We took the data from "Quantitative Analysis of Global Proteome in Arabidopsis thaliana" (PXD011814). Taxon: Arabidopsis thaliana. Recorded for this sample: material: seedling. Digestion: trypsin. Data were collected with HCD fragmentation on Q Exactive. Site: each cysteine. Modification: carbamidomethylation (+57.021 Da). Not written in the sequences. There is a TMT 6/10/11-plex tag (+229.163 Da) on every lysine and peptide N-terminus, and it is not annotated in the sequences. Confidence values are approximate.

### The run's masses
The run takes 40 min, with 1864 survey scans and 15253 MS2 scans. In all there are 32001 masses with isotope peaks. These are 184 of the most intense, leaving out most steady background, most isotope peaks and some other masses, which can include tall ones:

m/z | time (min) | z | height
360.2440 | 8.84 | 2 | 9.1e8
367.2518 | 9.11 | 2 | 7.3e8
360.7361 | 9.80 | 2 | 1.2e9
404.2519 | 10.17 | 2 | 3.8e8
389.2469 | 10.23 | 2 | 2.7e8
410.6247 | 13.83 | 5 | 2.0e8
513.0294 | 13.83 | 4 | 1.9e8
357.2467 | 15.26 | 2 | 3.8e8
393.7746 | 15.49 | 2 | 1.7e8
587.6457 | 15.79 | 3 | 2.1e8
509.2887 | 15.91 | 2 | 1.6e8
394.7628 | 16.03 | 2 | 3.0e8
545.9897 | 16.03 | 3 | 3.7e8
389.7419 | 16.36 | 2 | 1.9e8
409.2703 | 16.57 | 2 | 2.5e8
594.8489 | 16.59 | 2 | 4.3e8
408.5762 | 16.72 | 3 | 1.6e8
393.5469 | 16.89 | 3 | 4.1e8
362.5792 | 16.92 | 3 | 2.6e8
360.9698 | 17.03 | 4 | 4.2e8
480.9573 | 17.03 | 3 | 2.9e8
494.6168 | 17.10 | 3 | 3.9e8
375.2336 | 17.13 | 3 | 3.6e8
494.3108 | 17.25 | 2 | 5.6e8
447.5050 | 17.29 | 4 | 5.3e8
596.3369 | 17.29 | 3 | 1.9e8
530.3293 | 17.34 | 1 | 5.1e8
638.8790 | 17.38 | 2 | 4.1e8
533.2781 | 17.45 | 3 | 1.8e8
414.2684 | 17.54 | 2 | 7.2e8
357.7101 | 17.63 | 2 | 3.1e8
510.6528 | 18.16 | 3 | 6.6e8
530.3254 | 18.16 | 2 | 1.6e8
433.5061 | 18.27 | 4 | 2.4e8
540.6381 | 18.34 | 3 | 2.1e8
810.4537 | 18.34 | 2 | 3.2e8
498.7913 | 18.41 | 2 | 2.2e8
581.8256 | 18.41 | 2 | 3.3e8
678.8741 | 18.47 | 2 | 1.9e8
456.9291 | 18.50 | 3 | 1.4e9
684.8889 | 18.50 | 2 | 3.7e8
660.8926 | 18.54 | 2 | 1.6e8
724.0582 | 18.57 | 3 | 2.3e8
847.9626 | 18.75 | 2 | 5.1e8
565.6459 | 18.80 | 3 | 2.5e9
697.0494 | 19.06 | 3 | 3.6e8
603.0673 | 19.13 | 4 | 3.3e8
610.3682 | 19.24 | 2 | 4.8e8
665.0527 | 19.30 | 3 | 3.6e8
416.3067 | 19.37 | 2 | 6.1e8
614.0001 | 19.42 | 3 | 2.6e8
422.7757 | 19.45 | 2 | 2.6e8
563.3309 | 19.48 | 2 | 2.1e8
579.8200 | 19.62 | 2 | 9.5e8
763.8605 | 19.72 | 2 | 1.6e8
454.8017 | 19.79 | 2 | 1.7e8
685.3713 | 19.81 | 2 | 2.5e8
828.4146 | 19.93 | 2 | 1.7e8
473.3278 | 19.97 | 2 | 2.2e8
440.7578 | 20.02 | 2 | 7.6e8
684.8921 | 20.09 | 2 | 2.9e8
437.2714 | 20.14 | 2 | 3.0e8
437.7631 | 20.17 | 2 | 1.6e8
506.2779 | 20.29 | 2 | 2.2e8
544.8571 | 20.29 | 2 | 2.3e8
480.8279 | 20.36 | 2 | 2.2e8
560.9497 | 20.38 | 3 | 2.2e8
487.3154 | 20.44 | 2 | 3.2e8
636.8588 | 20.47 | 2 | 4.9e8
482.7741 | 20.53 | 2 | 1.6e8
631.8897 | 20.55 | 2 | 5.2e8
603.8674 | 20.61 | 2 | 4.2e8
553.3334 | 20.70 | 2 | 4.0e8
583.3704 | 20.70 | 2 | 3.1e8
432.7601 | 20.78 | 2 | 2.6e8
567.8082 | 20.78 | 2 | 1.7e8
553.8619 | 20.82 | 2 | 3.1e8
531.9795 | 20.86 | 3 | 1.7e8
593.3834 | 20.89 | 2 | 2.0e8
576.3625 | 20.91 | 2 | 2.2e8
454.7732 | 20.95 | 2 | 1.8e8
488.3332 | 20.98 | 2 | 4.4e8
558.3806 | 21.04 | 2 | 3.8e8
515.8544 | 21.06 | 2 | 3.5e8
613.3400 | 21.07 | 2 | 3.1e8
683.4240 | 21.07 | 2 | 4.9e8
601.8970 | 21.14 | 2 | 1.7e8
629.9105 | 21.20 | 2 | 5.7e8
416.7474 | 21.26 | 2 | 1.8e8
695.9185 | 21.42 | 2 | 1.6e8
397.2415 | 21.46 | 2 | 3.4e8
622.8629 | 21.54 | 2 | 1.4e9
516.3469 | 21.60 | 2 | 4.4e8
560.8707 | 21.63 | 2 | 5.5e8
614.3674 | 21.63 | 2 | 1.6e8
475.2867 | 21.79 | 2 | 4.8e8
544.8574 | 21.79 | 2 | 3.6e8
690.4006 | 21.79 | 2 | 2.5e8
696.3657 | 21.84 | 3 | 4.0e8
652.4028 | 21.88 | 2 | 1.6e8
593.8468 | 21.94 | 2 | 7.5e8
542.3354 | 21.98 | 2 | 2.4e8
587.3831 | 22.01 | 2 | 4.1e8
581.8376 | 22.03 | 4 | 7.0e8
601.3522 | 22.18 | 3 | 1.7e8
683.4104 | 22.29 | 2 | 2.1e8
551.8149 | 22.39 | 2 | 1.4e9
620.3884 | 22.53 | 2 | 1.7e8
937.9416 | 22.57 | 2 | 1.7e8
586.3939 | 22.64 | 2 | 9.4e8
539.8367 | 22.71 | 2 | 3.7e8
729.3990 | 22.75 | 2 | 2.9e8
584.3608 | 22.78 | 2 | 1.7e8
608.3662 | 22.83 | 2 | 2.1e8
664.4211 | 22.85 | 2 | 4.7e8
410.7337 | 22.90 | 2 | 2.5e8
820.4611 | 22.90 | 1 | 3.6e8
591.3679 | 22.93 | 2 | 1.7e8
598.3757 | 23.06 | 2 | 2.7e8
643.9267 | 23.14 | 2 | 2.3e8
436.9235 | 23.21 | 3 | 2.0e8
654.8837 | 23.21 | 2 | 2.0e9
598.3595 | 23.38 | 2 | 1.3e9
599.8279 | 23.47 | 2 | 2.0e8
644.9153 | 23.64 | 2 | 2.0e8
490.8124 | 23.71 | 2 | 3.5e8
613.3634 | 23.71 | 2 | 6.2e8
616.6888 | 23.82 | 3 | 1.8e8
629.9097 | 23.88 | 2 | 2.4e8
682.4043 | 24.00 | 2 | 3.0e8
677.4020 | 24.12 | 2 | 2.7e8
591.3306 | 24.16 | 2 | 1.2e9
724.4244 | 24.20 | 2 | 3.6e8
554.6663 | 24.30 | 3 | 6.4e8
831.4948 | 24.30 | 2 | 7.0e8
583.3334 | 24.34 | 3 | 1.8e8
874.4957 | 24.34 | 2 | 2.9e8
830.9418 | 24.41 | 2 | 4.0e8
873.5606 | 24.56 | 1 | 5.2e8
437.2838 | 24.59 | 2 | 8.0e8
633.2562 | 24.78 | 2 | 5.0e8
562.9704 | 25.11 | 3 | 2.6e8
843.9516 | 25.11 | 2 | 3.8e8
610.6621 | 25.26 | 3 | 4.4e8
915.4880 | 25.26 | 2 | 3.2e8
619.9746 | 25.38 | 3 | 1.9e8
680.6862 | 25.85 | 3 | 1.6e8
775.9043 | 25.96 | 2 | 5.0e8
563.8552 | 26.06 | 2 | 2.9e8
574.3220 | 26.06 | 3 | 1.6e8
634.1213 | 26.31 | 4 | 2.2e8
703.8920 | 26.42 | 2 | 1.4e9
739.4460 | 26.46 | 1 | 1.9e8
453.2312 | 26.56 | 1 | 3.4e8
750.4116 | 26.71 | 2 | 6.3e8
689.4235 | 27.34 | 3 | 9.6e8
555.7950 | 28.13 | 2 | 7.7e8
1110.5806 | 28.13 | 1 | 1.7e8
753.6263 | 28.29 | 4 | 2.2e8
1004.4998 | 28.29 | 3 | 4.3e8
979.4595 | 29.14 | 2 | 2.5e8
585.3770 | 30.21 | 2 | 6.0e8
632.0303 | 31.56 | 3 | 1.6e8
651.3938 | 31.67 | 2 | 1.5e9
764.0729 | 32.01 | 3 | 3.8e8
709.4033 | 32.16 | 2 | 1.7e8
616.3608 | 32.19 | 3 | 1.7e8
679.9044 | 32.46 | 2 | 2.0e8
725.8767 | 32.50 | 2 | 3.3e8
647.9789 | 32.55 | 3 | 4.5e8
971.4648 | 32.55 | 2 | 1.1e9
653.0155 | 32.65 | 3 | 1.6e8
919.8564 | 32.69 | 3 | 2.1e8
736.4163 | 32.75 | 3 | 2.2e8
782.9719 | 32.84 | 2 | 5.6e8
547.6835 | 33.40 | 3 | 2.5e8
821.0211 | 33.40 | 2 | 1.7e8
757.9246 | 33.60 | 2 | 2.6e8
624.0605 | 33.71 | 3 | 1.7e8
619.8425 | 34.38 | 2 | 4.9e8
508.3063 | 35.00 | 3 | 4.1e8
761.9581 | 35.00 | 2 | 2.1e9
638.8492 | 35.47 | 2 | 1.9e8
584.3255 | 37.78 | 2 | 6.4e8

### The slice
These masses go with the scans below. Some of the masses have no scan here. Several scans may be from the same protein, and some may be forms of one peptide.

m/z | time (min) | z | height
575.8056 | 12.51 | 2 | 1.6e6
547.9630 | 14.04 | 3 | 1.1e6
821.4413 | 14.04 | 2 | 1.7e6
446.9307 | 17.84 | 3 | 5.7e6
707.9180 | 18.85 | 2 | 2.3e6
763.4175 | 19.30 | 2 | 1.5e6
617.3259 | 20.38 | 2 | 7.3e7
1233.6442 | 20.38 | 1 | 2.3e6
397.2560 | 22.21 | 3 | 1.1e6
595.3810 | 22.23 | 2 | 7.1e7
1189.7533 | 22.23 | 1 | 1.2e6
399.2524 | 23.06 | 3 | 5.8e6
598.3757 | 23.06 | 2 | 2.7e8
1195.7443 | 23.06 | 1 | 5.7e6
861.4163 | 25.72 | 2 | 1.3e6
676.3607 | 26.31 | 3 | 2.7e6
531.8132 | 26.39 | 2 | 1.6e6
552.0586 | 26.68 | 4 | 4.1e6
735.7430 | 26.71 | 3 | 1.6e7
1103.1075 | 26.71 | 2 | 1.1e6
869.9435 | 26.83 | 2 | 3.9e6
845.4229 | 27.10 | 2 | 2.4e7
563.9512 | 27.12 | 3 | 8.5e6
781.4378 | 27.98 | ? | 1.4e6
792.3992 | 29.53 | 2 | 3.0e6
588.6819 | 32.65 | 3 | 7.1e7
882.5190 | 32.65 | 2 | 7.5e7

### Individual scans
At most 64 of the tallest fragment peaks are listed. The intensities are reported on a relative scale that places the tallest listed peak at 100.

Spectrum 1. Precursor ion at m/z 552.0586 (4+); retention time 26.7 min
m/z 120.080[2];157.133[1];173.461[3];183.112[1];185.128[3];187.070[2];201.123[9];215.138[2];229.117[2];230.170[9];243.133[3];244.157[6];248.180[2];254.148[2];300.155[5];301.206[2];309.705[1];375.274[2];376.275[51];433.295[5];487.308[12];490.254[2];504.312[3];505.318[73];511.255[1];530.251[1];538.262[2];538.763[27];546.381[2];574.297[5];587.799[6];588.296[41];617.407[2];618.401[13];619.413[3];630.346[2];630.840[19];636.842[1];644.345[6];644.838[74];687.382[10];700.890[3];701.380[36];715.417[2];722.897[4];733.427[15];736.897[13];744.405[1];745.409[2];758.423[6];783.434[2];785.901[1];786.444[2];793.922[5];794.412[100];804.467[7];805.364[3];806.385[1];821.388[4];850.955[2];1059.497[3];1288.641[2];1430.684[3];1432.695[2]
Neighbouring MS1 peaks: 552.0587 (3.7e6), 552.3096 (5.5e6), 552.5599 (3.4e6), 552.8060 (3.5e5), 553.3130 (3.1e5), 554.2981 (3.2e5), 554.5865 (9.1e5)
Rank 1: ASSGSADRDVILADLEK
ID confidence: high, 99%
Next best: -
Source protein: Remorin (DBP, O80837)
Peak identities:
- y1, 376.275
- y2, 505.318
- y3, 618.401
- y3^2+, 309.705
- y4, 733.427
- y5, 804.467
- b1, 301.206
- b9^2+, 538.763
- b10^2+, 588.296
- b11^2+, 644.838
- b12^2+, 701.380
- b13^2+, 736.897
- b14^2+, 794.412
- b15^2+, 850.955
- y2-H2O, 487.308
- y2-H2O^2+, 244.157
- y4-H2O, 715.417
- b9-NH3, 1059.497
- b9-NH3^2+, 530.251
- b14-NH3^2+, 785.901
- int LA-CO, 157.133
- int LA, 185.128
- int AD, 187.070
- int DL-CO, 201.123
- int LE-CO, 215.138
- int DL, 229.117
- int LE, 243.133
- int LAD, 300.155
- tag ion, 230.170

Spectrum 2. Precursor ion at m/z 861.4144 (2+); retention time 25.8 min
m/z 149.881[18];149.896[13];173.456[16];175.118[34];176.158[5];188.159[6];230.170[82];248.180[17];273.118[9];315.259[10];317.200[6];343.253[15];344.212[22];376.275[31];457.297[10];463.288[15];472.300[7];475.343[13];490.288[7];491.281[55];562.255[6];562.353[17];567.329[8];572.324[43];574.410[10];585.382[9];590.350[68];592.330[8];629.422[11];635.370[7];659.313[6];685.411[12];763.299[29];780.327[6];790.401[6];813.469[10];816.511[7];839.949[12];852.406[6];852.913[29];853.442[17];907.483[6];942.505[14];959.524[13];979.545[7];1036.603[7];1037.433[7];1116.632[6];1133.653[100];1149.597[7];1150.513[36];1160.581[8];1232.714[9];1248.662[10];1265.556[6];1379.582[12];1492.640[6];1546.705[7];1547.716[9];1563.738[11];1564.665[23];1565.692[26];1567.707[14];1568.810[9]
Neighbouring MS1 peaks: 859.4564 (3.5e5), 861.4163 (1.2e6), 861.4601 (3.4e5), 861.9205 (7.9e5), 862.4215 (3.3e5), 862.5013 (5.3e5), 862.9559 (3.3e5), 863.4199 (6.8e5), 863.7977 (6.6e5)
Rank 1: LNDLQEW[Dioxidation]SGQDR
ID confidence: fairly high, 90%
Next best: -
Source protein: Pyrroline-5-carboxylate reductase (PROC1, P54904)
Peak identities:
- y1, 175.118
- y5, 562.255
- y6, 780.327
- y8, 1037.433
- y9, 1150.513
- y10, 1265.556
- y11, 1379.582
- b1, 343.253
- b2, 457.297
- b3, 572.324
- b4, 685.411
- b5, 813.469
- b6, 942.505
- b7, 1160.581
- b11, 1547.716
- y2-NH3, 273.118
- y6-NH3, 763.299
- a1, 315.259
- prec-H2O^2+, 852.406
- prec-NH3^2+, 852.913
- tag ion, 230.170

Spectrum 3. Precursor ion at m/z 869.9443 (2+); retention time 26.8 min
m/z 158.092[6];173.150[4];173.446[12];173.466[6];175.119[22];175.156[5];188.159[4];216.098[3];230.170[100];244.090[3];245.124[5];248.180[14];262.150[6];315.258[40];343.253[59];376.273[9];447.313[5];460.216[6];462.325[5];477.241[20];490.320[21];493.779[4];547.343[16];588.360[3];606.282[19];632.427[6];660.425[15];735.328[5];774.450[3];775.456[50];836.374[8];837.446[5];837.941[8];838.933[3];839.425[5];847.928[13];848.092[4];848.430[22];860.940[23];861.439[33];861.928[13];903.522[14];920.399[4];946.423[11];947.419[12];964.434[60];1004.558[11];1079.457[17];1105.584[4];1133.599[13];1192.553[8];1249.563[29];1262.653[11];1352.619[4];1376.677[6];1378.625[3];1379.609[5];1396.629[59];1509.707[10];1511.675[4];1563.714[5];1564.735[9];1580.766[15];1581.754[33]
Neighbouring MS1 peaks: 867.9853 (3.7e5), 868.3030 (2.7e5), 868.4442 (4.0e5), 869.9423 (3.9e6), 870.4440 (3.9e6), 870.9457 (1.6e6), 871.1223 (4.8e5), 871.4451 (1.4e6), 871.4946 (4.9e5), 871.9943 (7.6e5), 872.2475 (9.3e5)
Rank 1: IFGLDQTEENTSR
ID confidence: high, 99%
Next best: -
Source protein: Cysteine-rich receptor-like protein kinase 10 (CRK10, Q8GYA4)
Peak identities:
- y1, 175.119
- y2, 262.150
- y4, 477.241
- y5, 606.282
- y6, 735.328
- y7, 836.374
- y8, 964.434
- y9, 1079.457
- y10, 1192.553
- y11, 1249.563
- y12, 1396.629
- b1, 343.253
- b2, 490.320
- b3, 547.343
- b4, 660.425
- b5, 775.456
- b6, 903.522
- b7, 1004.558
- b8, 1133.599
- b9, 1262.653
- b10, 1376.677
- y1-NH3, 158.092
- y2-NH3, 245.124
- y4-NH3, 460.216
- y8-H2O, 946.423
- y12-H2O, 1378.625
- y12-NH3, 1379.609
- a1, 315.258
- a2, 462.325
- a4, 632.427
- prec-H2O^2+, 860.940
- prec-NH3^2+, 861.439
- int NT, 216.098
- int DQ, 244.090
- tag ion, 230.170
- y8-H2O iso1, 947.419

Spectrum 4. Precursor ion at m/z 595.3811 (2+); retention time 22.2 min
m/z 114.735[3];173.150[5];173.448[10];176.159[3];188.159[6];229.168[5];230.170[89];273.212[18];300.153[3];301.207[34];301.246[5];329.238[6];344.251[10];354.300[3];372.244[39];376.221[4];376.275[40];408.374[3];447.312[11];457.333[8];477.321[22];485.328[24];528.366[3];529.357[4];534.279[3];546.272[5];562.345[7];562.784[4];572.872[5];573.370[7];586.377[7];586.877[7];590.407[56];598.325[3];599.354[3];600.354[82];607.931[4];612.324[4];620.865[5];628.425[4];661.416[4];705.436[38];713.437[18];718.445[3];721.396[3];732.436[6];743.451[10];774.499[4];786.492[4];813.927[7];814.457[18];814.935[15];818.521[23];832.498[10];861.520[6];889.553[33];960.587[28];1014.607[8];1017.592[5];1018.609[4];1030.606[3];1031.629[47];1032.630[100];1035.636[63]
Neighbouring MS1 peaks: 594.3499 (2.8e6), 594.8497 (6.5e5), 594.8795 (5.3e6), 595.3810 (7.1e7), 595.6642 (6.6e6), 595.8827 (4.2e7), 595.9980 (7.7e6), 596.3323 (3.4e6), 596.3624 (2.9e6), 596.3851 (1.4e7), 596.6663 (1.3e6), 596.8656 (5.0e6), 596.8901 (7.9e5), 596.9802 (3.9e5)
Rank 1: AAIDLTK
ID confidence: high, 99%
Next best: -
Source protein: NADPH:quinone oxidoreductase (NQR, Q9LK88)
Peak identities:
- y1, 376.275
- y2, 477.321
- y3, 590.407
- y4, 705.436
- y5, 818.521
- y6, 889.553
- b1, 301.207
- b2, 372.244
- b3, 485.328
- b4, 600.354
- b5, 713.437
- a1, 273.212
- a2, 344.251
- a3, 457.333
- prec-H2O^2+, 586.377
- int AID, 300.153
- tag ion, 230.170
- prec-H2O^2+ iso1, 586.877

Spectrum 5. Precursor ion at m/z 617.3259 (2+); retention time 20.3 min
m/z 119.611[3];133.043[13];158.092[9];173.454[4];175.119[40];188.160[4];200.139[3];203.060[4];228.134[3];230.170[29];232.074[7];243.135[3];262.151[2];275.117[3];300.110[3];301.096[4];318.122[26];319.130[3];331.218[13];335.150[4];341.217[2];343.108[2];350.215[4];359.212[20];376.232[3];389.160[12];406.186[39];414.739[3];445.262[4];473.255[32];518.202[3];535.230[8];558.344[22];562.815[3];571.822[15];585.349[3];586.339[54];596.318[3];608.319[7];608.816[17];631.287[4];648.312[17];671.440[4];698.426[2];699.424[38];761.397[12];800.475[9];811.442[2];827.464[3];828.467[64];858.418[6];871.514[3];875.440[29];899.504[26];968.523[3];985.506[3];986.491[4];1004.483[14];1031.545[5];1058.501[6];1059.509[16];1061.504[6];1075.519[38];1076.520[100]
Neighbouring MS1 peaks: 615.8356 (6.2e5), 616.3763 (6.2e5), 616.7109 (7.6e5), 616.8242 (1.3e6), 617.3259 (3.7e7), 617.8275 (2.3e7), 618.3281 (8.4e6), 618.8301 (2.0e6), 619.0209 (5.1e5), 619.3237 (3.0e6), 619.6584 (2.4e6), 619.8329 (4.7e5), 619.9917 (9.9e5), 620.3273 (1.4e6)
Rank 1: ENILEACR
ID confidence: high, 99%
Next best: -
Source protein: LL-diaminopimelate aminotransferase, chloroplastic (DAP, Q93ZN9)
Peak identities:
- y1, 175.119
- y2, 335.150
- y3, 406.186
- y4, 535.230
- y5, 648.312
- y6, 761.397
- y7, 875.440
- b1, 359.212
- b2, 473.255
- b3, 586.339
- b4, 699.424
- b5, 828.467
- b6, 899.504
- y1-NH3, 158.092
- y2-NH3, 318.122
- y3-NH3, 389.160
- y4-NH3, 518.202
- y5-NH3, 631.287
- y7-NH3, 858.418
- b5-NH3, 811.442
- a1, 331.218
- a2, 445.262
- a3, 558.344
- a5, 800.475
- a6, 871.514
- prec-H2O^2+, 608.319
- prec-NH3^2+, 608.816
- int NI-CO, 200.139
- int NI, 228.134
- int AC, 232.074
- int LE, 243.135
- int NIL, 341.217
- immonium C(cam), 133.043
- tag ion, 230.170

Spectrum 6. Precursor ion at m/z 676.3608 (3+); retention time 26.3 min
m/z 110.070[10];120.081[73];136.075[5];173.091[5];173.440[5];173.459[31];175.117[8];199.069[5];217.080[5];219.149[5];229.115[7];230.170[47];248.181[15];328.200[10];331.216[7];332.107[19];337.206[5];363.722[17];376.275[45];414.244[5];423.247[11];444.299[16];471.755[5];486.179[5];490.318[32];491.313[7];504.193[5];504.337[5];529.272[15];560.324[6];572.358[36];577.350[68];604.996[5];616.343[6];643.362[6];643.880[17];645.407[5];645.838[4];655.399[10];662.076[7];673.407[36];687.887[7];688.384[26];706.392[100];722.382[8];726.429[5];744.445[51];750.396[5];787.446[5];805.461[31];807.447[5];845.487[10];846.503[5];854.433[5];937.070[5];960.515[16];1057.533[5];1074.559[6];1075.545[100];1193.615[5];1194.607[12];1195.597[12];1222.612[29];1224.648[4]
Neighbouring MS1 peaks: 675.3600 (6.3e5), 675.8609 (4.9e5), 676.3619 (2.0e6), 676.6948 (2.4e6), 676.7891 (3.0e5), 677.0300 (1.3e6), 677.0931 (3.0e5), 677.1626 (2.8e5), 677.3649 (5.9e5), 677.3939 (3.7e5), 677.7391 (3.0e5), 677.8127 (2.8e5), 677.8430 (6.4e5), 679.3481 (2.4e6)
Rank 1: TIQTATDDFVESNK
ID confidence: high, 99%
Next best: -
Source protein: Cysteine-rich receptor-like protein kinase 10 (CRK10, Q8GYA4)
Peak identities:
- y1, 376.275
- y2, 490.318
- y3, 577.350
- y4, 706.392
- y5, 805.461
- b1, 331.216
- b2, 444.299
- b3, 572.358
- b4, 673.407
- b5, 744.445
- b6, 845.487
- b7, 960.515
- b8, 1075.545
- b9, 1222.612
- y3-NH3, 560.324
- y4-H2O, 688.384
- y5-H2O, 787.446
- b4-H2O, 655.399
- b5-H2O, 726.429
- b8-H2O, 1057.533
- a4, 645.407
- int TA, 173.091
- int TD-H2O, 199.069
- int TD, 217.080
- int TDD, 332.107
- immonium F, 120.081
- tag ion, 230.170

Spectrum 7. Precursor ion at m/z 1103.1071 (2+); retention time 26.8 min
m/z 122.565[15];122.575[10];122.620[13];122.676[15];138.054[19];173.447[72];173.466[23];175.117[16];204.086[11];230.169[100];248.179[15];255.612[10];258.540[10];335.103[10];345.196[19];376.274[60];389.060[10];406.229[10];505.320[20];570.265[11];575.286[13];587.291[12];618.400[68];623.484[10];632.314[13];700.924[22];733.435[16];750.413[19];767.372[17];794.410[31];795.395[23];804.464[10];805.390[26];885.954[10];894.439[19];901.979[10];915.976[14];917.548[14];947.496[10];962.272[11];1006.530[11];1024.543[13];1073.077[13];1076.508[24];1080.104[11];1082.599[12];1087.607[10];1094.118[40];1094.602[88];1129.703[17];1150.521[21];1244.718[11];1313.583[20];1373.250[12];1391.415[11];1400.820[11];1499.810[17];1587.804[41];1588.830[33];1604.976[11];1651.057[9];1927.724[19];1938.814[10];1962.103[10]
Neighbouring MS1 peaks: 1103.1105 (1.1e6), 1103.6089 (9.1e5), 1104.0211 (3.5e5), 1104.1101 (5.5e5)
The same neutral mass as scan 1, at another charge and at about the same time. Shared peaks include that scan's b14^2+, y1, y2, y3, y4 and y5.
Rank 1: ASSGSADRDVILADLEK
ID confidence: high, 99%
Next best: -
Source protein: Remorin (DBP, O80837)
Peak identities:
- y1, 376.274
- y2, 505.320
- y3, 618.400
- y4, 733.435
- y5, 804.464
- y6, 917.548
- y8, 1129.703
- y9, 1244.718
- y10, 1400.820
- y10^2+, 700.924
- b7, 805.390
- b9, 1076.508
- b14, 1587.804
- b14^2+, 794.410
- prec-H2O^2+, 1094.118
- prec-NH3^2+, 1094.602
- tag ion, 230.169

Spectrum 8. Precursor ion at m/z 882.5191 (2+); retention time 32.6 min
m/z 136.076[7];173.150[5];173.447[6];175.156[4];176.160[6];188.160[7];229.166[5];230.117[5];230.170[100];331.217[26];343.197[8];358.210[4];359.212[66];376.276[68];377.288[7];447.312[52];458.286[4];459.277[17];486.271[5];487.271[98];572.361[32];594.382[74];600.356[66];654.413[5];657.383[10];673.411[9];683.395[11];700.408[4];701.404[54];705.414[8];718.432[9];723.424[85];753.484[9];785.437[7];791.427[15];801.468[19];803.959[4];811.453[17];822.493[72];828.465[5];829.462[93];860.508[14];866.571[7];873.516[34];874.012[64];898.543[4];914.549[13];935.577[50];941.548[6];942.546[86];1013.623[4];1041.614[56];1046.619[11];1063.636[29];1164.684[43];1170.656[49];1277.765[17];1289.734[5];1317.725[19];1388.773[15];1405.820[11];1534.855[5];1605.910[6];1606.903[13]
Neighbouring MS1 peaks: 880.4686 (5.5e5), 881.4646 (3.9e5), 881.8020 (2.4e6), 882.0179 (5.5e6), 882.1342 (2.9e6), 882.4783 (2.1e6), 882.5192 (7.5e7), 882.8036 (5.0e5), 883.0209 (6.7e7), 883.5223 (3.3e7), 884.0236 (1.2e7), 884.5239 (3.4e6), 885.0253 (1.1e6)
Rank 1: EQLTQLVEFAK
ID confidence: high, 99%
Next best: -
Source protein: LL-diaminopimelate aminotransferase, chloroplastic (DAP, Q93ZN9)
Peak identities:
- y1, 376.276
- y2, 447.312
- y3, 594.382
- y4, 723.424
- y5, 822.493
- y6, 935.577
- y7, 1063.636
- y8, 1164.684
- y9, 1277.765
- y10, 1405.820
- b1, 359.212
- b2, 487.271
- b3, 600.356
- b4, 701.404
- b5, 829.462
- b6, 942.546
- b7, 1041.614
- b8, 1170.656
- b9, 1317.725
- b10, 1388.773
- y4-H2O, 705.414
- b4-H2O, 683.395
- b5-H2O, 811.453
- a1, 331.217
- a2, 459.277
- a3, 572.361
- a4, 673.411
- a5, 801.468
- a6, 914.549
- a7, 1013.623
- a9, 1289.734
- prec-H2O^2+, 873.516
- prec-NH3^2+, 874.012
- int QLT, 343.197
- tag ion, 230.170

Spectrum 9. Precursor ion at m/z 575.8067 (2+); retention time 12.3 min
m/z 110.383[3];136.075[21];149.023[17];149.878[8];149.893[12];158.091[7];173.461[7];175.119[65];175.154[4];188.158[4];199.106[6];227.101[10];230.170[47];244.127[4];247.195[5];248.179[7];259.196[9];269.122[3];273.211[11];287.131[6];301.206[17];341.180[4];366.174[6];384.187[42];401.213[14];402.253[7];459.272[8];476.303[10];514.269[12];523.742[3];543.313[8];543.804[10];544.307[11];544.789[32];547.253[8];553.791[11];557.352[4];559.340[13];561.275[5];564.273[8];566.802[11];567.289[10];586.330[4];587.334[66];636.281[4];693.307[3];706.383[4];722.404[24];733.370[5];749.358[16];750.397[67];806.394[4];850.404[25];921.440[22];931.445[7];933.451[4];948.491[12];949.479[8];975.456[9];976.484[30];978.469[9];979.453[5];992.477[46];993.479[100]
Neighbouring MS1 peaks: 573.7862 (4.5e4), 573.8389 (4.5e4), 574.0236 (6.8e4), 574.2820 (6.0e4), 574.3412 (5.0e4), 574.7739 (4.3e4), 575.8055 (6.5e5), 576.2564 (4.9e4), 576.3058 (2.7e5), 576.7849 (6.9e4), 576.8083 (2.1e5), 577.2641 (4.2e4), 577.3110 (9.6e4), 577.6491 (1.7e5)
Rank 1: ATGQYPER
ID confidence: high, 99%
Next best: -
Source protein: Zinc finger CCCH domain-containing protein 32 (At2g47850, Q84W91)
Peak identities:
- y1, 175.119
- y3, 401.213
- y4, 564.273
- y6, 749.358
- y7, 850.404
- b1, 301.206
- b2, 402.253
- b3, 459.272
- b4, 587.334
- b5, 750.397
- b7, 976.484
- y1-NH3, 158.091
- y2-NH3, 287.131
- y3-NH3, 384.187
- y4-NH3, 547.253
- y6-H2O^2+, 366.174
- b5-NH3, 733.370
- a1, 273.211
- a4, 559.340
- a5, 722.404
- a7, 948.491
- prec-H2O^2+, 566.802
- prec-NH3^2+, 567.289
- int PE-CO, 199.106
- int PE, 227.101
- immonium Y, 136.075
- tag ion, 230.170

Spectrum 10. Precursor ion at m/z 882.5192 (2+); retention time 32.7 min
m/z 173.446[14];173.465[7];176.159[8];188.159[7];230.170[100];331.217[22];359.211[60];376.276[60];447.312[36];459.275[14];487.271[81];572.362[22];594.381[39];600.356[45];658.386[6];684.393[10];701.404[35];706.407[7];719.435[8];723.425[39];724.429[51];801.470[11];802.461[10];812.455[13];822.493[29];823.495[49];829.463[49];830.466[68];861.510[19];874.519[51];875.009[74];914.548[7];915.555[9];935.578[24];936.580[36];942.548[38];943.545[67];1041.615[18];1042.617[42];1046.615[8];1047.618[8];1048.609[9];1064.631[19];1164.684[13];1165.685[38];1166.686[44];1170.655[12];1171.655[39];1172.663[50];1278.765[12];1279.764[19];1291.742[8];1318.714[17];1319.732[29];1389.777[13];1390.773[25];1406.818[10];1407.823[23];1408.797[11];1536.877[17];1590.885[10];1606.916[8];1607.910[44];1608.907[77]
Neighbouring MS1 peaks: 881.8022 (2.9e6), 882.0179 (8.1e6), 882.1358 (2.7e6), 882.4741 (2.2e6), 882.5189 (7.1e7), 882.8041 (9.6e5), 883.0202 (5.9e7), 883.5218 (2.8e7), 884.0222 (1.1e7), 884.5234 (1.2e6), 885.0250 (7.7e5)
Same precursor as scan 8 and at about the same time. Shared peaks include that scan's b8, y1, y2, y3, y4, y5, y6 and y8.
Rank 1: EQLTQLVEFAK
ID confidence: high, 99%
Next best: -
Source protein: LL-diaminopimelate aminotransferase, chloroplastic (DAP, Q93ZN9)
Peak identities:
- y1, 376.276
- y2, 447.312
- y3, 594.381
- y4, 723.425
- y5, 822.493
- y6, 935.578
- y8, 1164.684
- b1, 359.211
- b2, 487.271
- b3, 600.356
- b4, 701.404
- b5, 829.463
- b6, 942.548
- b7, 1041.615
- b8, 1170.655
- y7-NH3, 1046.615
- a1, 331.217
- a2, 459.275
- a3, 572.362
- a5, 801.470
- a6, 914.548
- tag ion, 230.170
- y7-NH3 iso1, 1047.618

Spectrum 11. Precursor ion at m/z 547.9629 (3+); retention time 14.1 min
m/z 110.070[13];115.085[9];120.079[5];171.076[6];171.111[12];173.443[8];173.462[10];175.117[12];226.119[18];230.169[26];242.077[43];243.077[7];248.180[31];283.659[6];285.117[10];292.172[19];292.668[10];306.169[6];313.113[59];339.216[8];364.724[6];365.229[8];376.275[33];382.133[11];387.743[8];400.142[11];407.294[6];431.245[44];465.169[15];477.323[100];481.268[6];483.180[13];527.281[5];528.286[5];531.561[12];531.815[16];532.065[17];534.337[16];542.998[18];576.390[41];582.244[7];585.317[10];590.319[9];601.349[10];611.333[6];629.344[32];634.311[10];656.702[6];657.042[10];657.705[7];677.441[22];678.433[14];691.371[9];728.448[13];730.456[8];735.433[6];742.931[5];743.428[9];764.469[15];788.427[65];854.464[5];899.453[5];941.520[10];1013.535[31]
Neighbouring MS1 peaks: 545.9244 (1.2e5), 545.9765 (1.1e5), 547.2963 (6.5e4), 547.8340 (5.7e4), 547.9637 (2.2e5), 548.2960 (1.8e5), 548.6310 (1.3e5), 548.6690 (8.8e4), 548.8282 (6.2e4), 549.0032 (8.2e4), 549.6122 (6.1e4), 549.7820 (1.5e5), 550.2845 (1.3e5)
Rank 1: SNPTPQPTSVAASR
ID confidence: fairly high, 90%
Next best: -
Source protein: FAM63A-like protein (DUF544) (At4g11860, Q8LE63)
Peak identities:
- y1, 175.117
- y6, 590.319
- y7, 691.371
- y8, 788.427
- y10, 1013.535
- b2, 431.245
- b4, 629.344
- b6, 854.464
- y9-NH3, 899.453
- b4-H2O, 611.333
- a4, 601.349
- int PTSVAA, 527.281
- tag ion, 230.169

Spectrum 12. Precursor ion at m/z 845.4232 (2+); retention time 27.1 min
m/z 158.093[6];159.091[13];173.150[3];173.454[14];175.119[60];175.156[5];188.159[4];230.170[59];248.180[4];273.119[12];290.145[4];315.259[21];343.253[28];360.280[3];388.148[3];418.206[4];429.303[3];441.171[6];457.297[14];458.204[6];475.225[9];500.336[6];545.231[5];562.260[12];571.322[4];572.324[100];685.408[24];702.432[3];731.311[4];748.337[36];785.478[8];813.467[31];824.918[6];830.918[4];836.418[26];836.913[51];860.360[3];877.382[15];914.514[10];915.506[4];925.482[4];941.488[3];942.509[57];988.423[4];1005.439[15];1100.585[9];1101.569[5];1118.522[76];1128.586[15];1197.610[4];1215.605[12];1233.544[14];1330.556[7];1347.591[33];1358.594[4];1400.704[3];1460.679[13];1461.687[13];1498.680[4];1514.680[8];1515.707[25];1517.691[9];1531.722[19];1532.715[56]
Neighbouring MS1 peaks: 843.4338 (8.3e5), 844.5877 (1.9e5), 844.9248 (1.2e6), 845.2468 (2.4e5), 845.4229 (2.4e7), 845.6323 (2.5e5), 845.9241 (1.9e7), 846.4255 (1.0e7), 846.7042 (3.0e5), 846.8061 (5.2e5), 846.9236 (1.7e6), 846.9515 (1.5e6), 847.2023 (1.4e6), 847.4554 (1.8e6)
Against scan 2, the neutral mass is about 31.98 Da lighter. Recurring here: scan 2's b1, b2, b3, b4, b5, b6, y1 and y5. Shifted by that mass: that scan's b7 to 1128.586, y6 to 748.337, y8 to 1005.439, y9 to 1118.522, y11 to 1347.591.
Rank 1: LNDLQEWSGQDR
ID confidence: high, 99%
Next best: -
Source protein: Pyrroline-5-carboxylate reductase (PROC1, P54904)
Peak identities:
- y1, 175.119
- y2, 290.145
- y3, 418.206
- y4, 475.225
- y5, 562.260
- y6, 748.337
- y7, 877.382
- y8, 1005.439
- y9, 1118.522
- y10, 1233.544
- y11, 1347.591
- b1, 343.253
- b2, 457.297
- b3, 572.324
- b4, 685.408
- b5, 813.467
- b6, 942.509
- b7, 1128.586
- b10, 1400.704
- y1-NH3, 158.093
- y2-NH3, 273.119
- y4-NH3, 458.204
- y5-NH3, 545.231
- y6-NH3, 731.311
- y7-NH3, 860.360
- y11-NH3, 1330.556
- b6-NH3, 925.482
- b8-H2O, 1197.610
- a1, 315.259
- a2, 429.303
- a6, 914.514
- prec-H2O^2+, 836.418
- prec-NH3^2+, 836.913
- int SGQD, 388.148
- immonium W, 159.091
- tag ion, 230.170

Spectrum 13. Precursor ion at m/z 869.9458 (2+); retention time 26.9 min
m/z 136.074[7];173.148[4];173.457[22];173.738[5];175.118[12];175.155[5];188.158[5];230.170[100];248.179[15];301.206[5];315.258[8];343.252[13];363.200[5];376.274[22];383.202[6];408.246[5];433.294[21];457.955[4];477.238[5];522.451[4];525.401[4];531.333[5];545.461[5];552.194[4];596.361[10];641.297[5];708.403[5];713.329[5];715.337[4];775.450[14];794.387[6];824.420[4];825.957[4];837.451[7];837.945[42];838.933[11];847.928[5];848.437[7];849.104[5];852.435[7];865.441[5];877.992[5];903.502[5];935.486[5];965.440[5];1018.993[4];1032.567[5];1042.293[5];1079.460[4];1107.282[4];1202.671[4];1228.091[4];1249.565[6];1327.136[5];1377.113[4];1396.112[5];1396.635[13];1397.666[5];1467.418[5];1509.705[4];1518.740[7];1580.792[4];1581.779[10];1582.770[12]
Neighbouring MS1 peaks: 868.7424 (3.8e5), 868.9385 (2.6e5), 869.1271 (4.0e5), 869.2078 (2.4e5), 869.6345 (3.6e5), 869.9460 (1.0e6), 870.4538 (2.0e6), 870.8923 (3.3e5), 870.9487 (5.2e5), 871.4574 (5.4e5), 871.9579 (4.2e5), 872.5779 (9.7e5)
Same precursor as scan 3 and at about the same time. Recurring here: that scan's b1, b5, b6, y1, y4, y9, y11 and y12.
Rank 1: IFGLDQTEENTSR
ID confidence: high, 99%
Next best: -
Source protein: Cysteine-rich receptor-like protein kinase 10 (CRK10, Q8GYA4)
Peak identities:
- y1, 175.118
- y3, 363.200
- y4, 477.238
- y9, 1079.460
- y11, 1249.565
- y12, 1396.635
- b1, 343.252
- b5, 775.450
- b6, 903.502
- a1, 315.258
- tag ion, 230.170

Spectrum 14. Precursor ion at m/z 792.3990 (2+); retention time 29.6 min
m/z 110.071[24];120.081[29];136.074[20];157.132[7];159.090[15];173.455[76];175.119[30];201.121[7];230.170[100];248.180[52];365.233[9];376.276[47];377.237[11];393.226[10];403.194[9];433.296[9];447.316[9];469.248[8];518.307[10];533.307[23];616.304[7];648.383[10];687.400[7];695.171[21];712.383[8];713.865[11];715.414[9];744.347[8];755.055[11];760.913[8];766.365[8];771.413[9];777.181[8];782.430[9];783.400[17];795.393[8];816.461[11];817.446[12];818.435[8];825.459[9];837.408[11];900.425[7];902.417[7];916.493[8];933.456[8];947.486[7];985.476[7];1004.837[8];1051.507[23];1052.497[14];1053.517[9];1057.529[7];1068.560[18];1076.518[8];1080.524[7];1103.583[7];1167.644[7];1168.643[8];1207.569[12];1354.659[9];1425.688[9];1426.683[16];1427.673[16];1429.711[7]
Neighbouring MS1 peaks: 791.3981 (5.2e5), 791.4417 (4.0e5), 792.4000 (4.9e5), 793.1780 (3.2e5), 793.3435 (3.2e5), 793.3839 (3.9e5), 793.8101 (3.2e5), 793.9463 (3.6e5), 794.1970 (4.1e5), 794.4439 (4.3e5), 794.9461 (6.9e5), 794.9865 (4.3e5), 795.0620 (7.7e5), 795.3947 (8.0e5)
Rank 1: FMEEAVDITGSR
ID confidence: high, 99%
Next best: -
Source protein: Cytochrome P450 (At1g64940, A0A5S9WSC0)
Peak identities:
- y1, 175.119
- y5, 533.307
- y8, 818.435
- y9, 947.486
- y10, 1076.518
- y11, 1207.569
- b1, 377.237
- b4, 766.365
- b5, 837.408
- b7, 1051.507
- y4-NH3, 403.194
- prec-H2O^2+, 783.400
- immonium F, 120.081
- tag ion, 230.170

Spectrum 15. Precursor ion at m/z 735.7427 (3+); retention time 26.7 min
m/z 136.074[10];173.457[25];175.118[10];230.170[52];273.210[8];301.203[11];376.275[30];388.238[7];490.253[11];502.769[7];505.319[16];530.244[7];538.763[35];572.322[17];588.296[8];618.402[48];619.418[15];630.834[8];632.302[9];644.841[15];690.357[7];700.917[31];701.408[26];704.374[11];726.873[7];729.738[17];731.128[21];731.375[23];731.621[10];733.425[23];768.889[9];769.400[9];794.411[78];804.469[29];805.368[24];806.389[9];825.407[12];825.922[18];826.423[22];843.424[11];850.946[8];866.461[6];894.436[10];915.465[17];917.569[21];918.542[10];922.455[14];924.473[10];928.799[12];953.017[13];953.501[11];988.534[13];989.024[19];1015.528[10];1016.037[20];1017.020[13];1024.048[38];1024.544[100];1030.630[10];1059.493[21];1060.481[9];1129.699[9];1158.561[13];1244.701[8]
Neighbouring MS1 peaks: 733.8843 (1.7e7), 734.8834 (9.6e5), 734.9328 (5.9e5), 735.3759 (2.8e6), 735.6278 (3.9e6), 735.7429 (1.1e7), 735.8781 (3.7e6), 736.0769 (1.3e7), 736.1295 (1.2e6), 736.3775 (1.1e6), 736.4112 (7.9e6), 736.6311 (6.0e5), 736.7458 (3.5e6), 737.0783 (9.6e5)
The same neutral mass as scan 1, at another charge and at about the same time. The peaks in common include that scan's b11^2+, b14^2+, b15^2+, y1, y2, y3, y4 and y5.
Rank 1: ASSGSADRDVILADLEK
ID confidence: high, 99%
Next best: -
Source protein: Remorin (DBP, O80837)
Peak identities:
- y1, 376.275
- y2, 505.319
- y3, 618.402
- y4, 733.425
- y5, 804.469
- y6, 917.569
- y7, 1030.630
- y8, 1129.699
- y10^2+, 700.917
- y16^2+, 953.017
- b1, 301.203
- b2, 388.238
- b6, 690.357
- b9^2+, 538.763
- b10^2+, 588.296
- b11^2+, 644.841
- b14^2+, 794.411
- b15^2+, 850.946
- b16^2+, 915.465
- b9-NH3, 1059.493
- b9-NH3^2+, 530.244
- b10-NH3, 1158.561
- a1, 273.210
- prec-H2O^3+, 729.738
- tag ion, 230.170

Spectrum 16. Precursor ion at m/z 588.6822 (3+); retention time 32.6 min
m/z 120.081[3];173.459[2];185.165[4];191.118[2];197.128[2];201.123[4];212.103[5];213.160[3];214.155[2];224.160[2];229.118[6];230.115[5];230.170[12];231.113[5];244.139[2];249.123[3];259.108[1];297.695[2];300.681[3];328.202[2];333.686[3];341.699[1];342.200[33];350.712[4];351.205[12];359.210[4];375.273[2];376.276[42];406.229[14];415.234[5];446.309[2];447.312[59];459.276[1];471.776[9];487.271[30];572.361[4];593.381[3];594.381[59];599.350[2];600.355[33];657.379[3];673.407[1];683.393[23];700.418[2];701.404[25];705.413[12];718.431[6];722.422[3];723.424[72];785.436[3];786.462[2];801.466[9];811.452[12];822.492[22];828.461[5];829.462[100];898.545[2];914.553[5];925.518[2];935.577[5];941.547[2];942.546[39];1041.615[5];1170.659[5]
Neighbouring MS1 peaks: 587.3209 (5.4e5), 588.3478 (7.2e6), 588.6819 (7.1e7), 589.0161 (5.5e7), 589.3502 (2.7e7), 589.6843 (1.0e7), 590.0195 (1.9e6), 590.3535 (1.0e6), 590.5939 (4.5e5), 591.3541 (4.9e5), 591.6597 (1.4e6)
Same neutral mass as scan 10, in a different charge state and at about the same time. Shared peaks include scan 10's b7, b8, y1, y2, y3, y4, y5 and y6.
Rank 1: EQLTQLVEFAK
ID confidence: high, 99%
Next best: -
Source protein: LL-diaminopimelate aminotransferase, chloroplastic (DAP, Q93ZN9)
Peak identities:
- y1, 376.276
- y2, 447.312
- y2^2+, 224.160
- y3, 594.381
- y3^2+, 297.695
- y4, 723.424
- y5, 822.492
- y6, 935.577
- b1, 359.210
- b2, 487.271
- b3, 600.355
- b4, 701.404
- b5, 829.462
- b6, 942.546
- b7, 1041.615
- b8, 1170.659
- y4-H2O, 705.413
- b4-H2O, 683.393
- b5-H2O, 811.452
- b6-NH3, 925.518
- a2, 459.276
- a3, 572.361
- a4, 673.407
- a5, 801.466
- a6, 914.553
- int LV-CO, 185.165
- int VE-CO, 201.123
- int TQ-H2O, 212.103
- int LV, 213.160
- int VE, 229.118
- int TQ, 230.115
- int LVE, 342.200
- immonium F, 120.081
- tag ion, 230.170

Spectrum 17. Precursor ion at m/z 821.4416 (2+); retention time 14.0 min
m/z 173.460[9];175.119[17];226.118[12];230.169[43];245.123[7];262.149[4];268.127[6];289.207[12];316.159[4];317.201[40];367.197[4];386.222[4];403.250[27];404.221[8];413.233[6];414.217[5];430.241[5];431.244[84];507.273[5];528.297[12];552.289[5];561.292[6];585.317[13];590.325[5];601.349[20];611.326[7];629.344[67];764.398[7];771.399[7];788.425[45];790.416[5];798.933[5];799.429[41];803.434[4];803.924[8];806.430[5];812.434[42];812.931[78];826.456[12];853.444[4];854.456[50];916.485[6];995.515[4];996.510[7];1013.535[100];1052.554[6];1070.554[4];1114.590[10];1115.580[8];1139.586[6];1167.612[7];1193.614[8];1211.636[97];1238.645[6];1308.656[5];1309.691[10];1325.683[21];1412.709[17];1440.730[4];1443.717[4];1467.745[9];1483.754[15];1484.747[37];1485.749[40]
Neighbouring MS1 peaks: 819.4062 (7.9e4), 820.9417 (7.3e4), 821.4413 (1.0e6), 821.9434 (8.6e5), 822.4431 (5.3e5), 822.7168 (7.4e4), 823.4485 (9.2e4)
Same neutral mass as scan 11, in a different charge state and at about the same time. The peaks in common include scan 11's b2, b4, b6, y1, y6, y8 and y10.
Rank 1: SNPTPQPTSVAASR
ID confidence: high, 99%
Next best: -
Source protein: FAM63A-like protein (DUF544) (At4g11860, Q8LE63)
Peak identities:
- y1, 175.119
- y2, 262.149
- y4, 404.221
- y6, 590.325
- y8, 788.425
- y9, 916.485
- y10, 1013.535
- y10^2+, 507.273
- y11, 1114.590
- y12, 1211.636
- y13, 1325.683
- b1, 317.201
- b2, 431.244
- b3, 528.297
- b4, 629.344
- b6, 854.456
- b8, 1052.554
- b9, 1139.586
- b10, 1238.645
- b11, 1309.691
- y2-NH3, 245.123
- y3-NH3, 316.159
- y8-NH3, 771.399
- y10-NH3, 996.510
- y12-H2O, 1193.614
- y13-NH3, 1308.656
- b2-H2O, 413.233
- b2-NH3, 414.217
- a1, 289.207
- a2, 403.250
- a4, 601.349
- a6, 826.456
- prec-H2O^2+, 812.434
- prec-NH3^2+, 812.931
- int PQ, 226.118
- tag ion, 230.169

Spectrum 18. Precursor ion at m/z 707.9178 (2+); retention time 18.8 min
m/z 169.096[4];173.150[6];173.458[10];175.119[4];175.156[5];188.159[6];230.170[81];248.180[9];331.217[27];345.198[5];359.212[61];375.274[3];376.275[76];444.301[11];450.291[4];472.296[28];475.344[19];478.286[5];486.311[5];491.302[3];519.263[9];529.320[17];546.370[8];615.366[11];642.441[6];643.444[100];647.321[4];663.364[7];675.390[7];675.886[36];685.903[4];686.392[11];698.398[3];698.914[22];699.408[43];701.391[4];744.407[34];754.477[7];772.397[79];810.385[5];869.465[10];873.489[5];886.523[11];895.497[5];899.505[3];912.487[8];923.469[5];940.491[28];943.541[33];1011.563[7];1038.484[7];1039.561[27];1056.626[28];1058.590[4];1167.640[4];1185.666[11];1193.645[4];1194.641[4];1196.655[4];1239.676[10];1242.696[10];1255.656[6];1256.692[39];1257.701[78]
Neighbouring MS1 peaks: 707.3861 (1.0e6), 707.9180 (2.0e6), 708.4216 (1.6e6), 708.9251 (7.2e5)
Rank 1: ELGNEPAVK
ID confidence: high, 99%
Next best: -
Source protein: Obg-like ATPase 1 (YchF1, Q9SA73)
Peak identities:
- y1, 376.275
- y2, 475.344
- y6, 886.523
- y7, 943.541
- y8, 1056.626
- b1, 359.212
- b2, 472.296
- b3, 529.320
- b5, 772.397
- b6, 869.465
- b7, 940.491
- b8, 1039.561
- b7-NH3, 923.469
- a1, 331.217
- a2, 444.301
- a5, 744.407
- a8, 1011.563
- prec-H2O^2+, 698.914
- prec-NH3^2+, 699.408
- int PA, 169.096
- tag ion, 230.170

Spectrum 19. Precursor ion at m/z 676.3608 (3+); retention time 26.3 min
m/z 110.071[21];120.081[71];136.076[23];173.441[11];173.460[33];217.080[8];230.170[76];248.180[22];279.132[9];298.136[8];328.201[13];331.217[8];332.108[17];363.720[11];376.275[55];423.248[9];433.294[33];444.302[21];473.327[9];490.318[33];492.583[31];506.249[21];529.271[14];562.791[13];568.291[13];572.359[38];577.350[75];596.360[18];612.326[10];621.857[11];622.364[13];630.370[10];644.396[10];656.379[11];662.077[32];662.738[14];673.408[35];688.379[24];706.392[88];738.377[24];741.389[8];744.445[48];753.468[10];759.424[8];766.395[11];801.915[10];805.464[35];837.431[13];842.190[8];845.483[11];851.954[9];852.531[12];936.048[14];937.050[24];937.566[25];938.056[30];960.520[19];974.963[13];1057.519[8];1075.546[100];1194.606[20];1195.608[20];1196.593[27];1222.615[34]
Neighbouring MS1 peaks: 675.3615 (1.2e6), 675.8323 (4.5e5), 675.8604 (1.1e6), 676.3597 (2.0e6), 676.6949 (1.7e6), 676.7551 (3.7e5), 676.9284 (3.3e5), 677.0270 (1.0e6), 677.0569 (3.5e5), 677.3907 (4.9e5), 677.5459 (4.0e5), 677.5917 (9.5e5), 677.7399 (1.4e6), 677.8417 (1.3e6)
Same precursor as scan 6 and at about the same time. Recurring here: that scan's b7, b8, b9, y1, y2, y3, y4 and y5.
Rank 1: TIQTATDDFVESNK
ID confidence: high, 99%
Next best: -
Source protein: Cysteine-rich receptor-like protein kinase 10 (CRK10, Q8GYA4)
Peak identities:
- y1, 376.275
- y2, 490.318
- y3, 577.350
- y4, 706.392
- y5, 805.464
- b1, 331.217
- b2, 444.302
- b3, 572.359
- b4, 673.408
- b5, 744.445
- b7, 960.520
- b8, 1075.546
- b9, 1222.615
- y4-H2O, 688.379
- b4-NH3, 656.379
- int TD, 217.080
- int TDD, 332.108
- immonium F, 120.081
- tag ion, 230.170

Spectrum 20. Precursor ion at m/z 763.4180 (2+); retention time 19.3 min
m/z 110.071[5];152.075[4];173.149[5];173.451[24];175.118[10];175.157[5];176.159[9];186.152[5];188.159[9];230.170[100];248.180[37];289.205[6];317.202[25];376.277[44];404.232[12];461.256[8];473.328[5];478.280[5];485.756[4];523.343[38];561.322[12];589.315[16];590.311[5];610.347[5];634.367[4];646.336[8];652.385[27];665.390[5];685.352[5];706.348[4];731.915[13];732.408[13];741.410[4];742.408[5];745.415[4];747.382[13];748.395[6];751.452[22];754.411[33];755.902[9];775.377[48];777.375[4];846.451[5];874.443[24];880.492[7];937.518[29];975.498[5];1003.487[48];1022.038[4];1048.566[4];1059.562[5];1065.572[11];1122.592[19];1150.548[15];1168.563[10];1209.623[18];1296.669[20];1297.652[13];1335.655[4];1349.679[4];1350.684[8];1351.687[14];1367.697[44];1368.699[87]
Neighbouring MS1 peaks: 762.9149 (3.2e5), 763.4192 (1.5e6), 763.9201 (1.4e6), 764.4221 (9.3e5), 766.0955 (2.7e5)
Rank 1: SSGQGEVEFK
ID confidence: high, 99%
Next best: -
Source protein: Cysteine-rich receptor-like protein kinase 10 (CRK10, Q8GYA4)
Peak identities:
- y1, 376.277
- y2, 523.343
- y3, 652.385
- y4, 751.452
- y5, 880.492
- y6, 937.518
- y7, 1065.572
- y8, 1122.592
- y9, 1209.623
- b1, 317.202
- b2, 404.232
- b3, 461.256
- b4, 589.315
- b5, 646.336
- b6, 775.377
- b7, 874.443
- b8, 1003.487
- b9, 1150.548
- y3-H2O, 634.367
- y7-NH3, 1048.566
- a1, 289.205
- a4, 561.322
- a6, 747.382
- a7, 846.451
- a8, 975.498
- prec-H2O^2+, 754.411
- tag ion, 230.170

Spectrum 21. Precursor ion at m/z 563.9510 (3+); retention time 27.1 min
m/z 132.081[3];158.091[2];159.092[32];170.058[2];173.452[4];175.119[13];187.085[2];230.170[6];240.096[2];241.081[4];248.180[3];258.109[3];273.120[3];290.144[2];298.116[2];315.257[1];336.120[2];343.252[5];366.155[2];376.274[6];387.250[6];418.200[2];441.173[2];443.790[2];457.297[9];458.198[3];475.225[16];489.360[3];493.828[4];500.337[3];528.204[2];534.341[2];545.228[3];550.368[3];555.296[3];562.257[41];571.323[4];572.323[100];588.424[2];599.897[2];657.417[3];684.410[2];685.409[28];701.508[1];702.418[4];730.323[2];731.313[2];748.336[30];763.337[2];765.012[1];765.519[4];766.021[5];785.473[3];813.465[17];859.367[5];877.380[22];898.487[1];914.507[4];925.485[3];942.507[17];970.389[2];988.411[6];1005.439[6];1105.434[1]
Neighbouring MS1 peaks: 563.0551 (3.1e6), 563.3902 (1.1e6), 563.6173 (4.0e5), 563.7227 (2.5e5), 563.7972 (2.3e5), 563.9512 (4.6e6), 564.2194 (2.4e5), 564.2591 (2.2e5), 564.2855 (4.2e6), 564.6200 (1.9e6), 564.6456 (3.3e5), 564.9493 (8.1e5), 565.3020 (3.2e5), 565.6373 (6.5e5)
Same neutral mass as scan 12, at another charge and at about the same time. Recurring here: scan 12's y1, y2, y3, y4, y5, y6, y7 and y8.
Rank 1: LNDLQEWSGQDR
ID confidence: high, 99%
Next best: -
Source protein: Pyrroline-5-carboxylate reductase (PROC1, P54904)
Peak identities:
- y1, 175.119
- y2, 290.144
- y3, 418.200
- y4, 475.225
- y5, 562.257
- y6, 748.336
- y7, 877.380
- y8, 1005.439
- b1, 343.252
- b2, 457.297
- b3, 572.323
- b4, 685.409
- b5, 813.465
- b6, 942.507
- y1-NH3, 158.091
- y2-NH3, 273.120
- y4-NH3, 458.198
- y5-NH3, 545.228
- y6-H2O, 730.323
- y6-NH3, 731.313
- y6-NH3^2+, 366.155
- y7-H2O, 859.367
- y8-NH3, 988.411
- b3-NH3, 555.296
- b6-NH3, 925.485
- a1, 315.257
- a4, 657.417
- a5, 785.473
- a6, 914.507
- int QE-H2O, 240.096
- int QE, 258.109
- immonium W, 159.092
- tag ion, 230.170

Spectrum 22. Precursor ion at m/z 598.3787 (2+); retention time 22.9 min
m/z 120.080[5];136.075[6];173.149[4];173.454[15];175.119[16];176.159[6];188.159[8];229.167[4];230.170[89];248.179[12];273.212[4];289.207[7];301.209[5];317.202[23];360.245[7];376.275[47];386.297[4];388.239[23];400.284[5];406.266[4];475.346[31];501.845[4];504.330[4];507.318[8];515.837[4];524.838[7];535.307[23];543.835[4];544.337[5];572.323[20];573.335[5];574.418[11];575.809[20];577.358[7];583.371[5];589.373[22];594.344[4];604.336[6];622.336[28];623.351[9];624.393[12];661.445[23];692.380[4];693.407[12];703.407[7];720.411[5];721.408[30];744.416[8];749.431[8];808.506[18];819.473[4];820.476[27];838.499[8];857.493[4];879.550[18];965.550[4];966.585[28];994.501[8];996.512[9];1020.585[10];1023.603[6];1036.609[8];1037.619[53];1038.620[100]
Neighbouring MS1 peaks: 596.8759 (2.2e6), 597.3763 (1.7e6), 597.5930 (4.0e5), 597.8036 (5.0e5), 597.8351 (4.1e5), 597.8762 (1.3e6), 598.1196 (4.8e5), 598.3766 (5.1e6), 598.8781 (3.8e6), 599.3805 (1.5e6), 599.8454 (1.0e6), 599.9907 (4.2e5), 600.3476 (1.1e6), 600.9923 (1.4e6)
Rank 1: SAFSVVK
ID confidence: high, 99%
Next best: -
Source protein: Putative mitochondrial carrier protein (F14F8_20, Q9LFW2)
Peak identities:
- y1, 376.275
- y2, 475.346
- y3, 574.418
- y4, 661.445
- y5, 808.506
- y6, 879.550
- b1, 317.202
- b2, 388.239
- b3, 535.307
- b4, 622.336
- b5, 721.408
- b6, 820.476
- a1, 289.207
- a2, 360.245
- a3, 507.318
- a4, 594.344
- prec-H2O^2+, 589.373
- immonium F, 120.080
- tag ion, 230.170

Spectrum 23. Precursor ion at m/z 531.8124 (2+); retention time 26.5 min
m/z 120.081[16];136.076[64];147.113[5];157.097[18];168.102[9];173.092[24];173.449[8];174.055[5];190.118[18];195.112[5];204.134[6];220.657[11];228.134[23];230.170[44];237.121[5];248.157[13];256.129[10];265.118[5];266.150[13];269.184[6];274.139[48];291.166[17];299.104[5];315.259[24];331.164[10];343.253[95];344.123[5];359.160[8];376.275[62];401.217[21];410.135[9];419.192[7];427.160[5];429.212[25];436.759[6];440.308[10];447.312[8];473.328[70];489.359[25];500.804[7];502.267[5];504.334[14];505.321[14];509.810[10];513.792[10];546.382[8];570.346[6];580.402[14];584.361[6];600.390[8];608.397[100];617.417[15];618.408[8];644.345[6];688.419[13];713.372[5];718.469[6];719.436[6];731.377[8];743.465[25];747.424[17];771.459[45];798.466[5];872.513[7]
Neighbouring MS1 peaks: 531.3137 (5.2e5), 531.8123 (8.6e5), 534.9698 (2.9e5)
Rank 1: unknown

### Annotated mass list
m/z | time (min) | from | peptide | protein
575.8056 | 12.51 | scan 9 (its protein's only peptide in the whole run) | ATGQYPER | At2g47850 (rests on one peptide)
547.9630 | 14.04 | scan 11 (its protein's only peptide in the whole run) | SNPTPQPTSVAASR | FAM63A-like protein (DUF544) (Q8LE63) (rests on one peptide)
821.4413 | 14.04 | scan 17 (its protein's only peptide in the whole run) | SNPTPQPTSVAASR | FAM63A-like protein (DUF544) (Q8LE63) (rests on one peptide)
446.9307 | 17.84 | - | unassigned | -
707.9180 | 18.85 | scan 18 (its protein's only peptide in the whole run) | ELGNEPAVK | YchF1 (rests on one peptide)
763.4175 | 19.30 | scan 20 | SSGQGEVEFK | CRK10
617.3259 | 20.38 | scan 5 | ENILEACR | DAP
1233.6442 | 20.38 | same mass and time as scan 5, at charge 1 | ENILEACR | DAP
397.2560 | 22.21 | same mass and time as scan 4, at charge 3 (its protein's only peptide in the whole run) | AAIDLTK | NQR (rests on one peptide)
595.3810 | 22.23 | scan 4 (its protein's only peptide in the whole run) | AAIDLTK | NQR (rests on one peptide)
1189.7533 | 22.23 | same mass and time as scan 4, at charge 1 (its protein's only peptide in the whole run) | AAIDLTK | NQR (rests on one peptide)
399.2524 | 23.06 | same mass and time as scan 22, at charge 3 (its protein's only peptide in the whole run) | SAFSVVK | Putative mitochondrial carrier protein (Q9LFW2) (rests on one peptide)
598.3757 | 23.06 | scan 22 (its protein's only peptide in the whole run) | SAFSVVK | Putative mitochondrial carrier protein (Q9LFW2) (rests on one peptide)
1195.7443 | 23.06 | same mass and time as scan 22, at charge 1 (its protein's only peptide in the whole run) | SAFSVVK | Putative mitochondrial carrier protein (Q9LFW2) (rests on one peptide)
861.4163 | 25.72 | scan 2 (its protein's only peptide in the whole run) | LNDLQEW[Dioxidation]SGQDR | PROC1 (rests on one peptide)
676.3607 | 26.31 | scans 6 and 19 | TIQTATDDFVESNK | CRK10
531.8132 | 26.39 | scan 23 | unassigned | -
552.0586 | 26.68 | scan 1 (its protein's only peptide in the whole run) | ASSGSADRDVILADLEK | DBP (rests on one peptide)
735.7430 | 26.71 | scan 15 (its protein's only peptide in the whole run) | ASSGSADRDVILADLEK | DBP (rests on one peptide)
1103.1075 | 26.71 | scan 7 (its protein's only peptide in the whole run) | ASSGSADRDVILADLEK | DBP (rests on one peptide)
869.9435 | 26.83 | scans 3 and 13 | IFGLDQTEENTSR | CRK10
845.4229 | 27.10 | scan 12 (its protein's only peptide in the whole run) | LNDLQEWSGQDR | PROC1 (rests on one peptide)
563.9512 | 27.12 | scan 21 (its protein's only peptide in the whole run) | LNDLQEWSGQDR | PROC1 (rests on one peptide)
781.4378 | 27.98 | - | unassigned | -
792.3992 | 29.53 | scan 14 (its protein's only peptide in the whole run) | FMEEAVDITGSR | Cytochrome P450 (A0A5S9WSC0) (rests on one peptide)
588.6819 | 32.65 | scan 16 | EQLTQLVEFAK | DAP
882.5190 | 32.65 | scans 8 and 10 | EQLTQLVEFAK | DAP

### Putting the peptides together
- Scans 3, 6, 13, 19 and 20: 3 peptides of Cysteine-rich receptor-like protein kinase 10 (CRK10, Q8GYA4). These scans cover residues 340-353, 381-390 and 497-509 of its 669 residues.
- Scans 5, 8, 10 and 16: 2 peptides of LL-diaminopimelate aminotransferase, chloroplastic (DAP, Q93ZN9). These scans cover residues 253-263 and 447-454 of its 461 residues.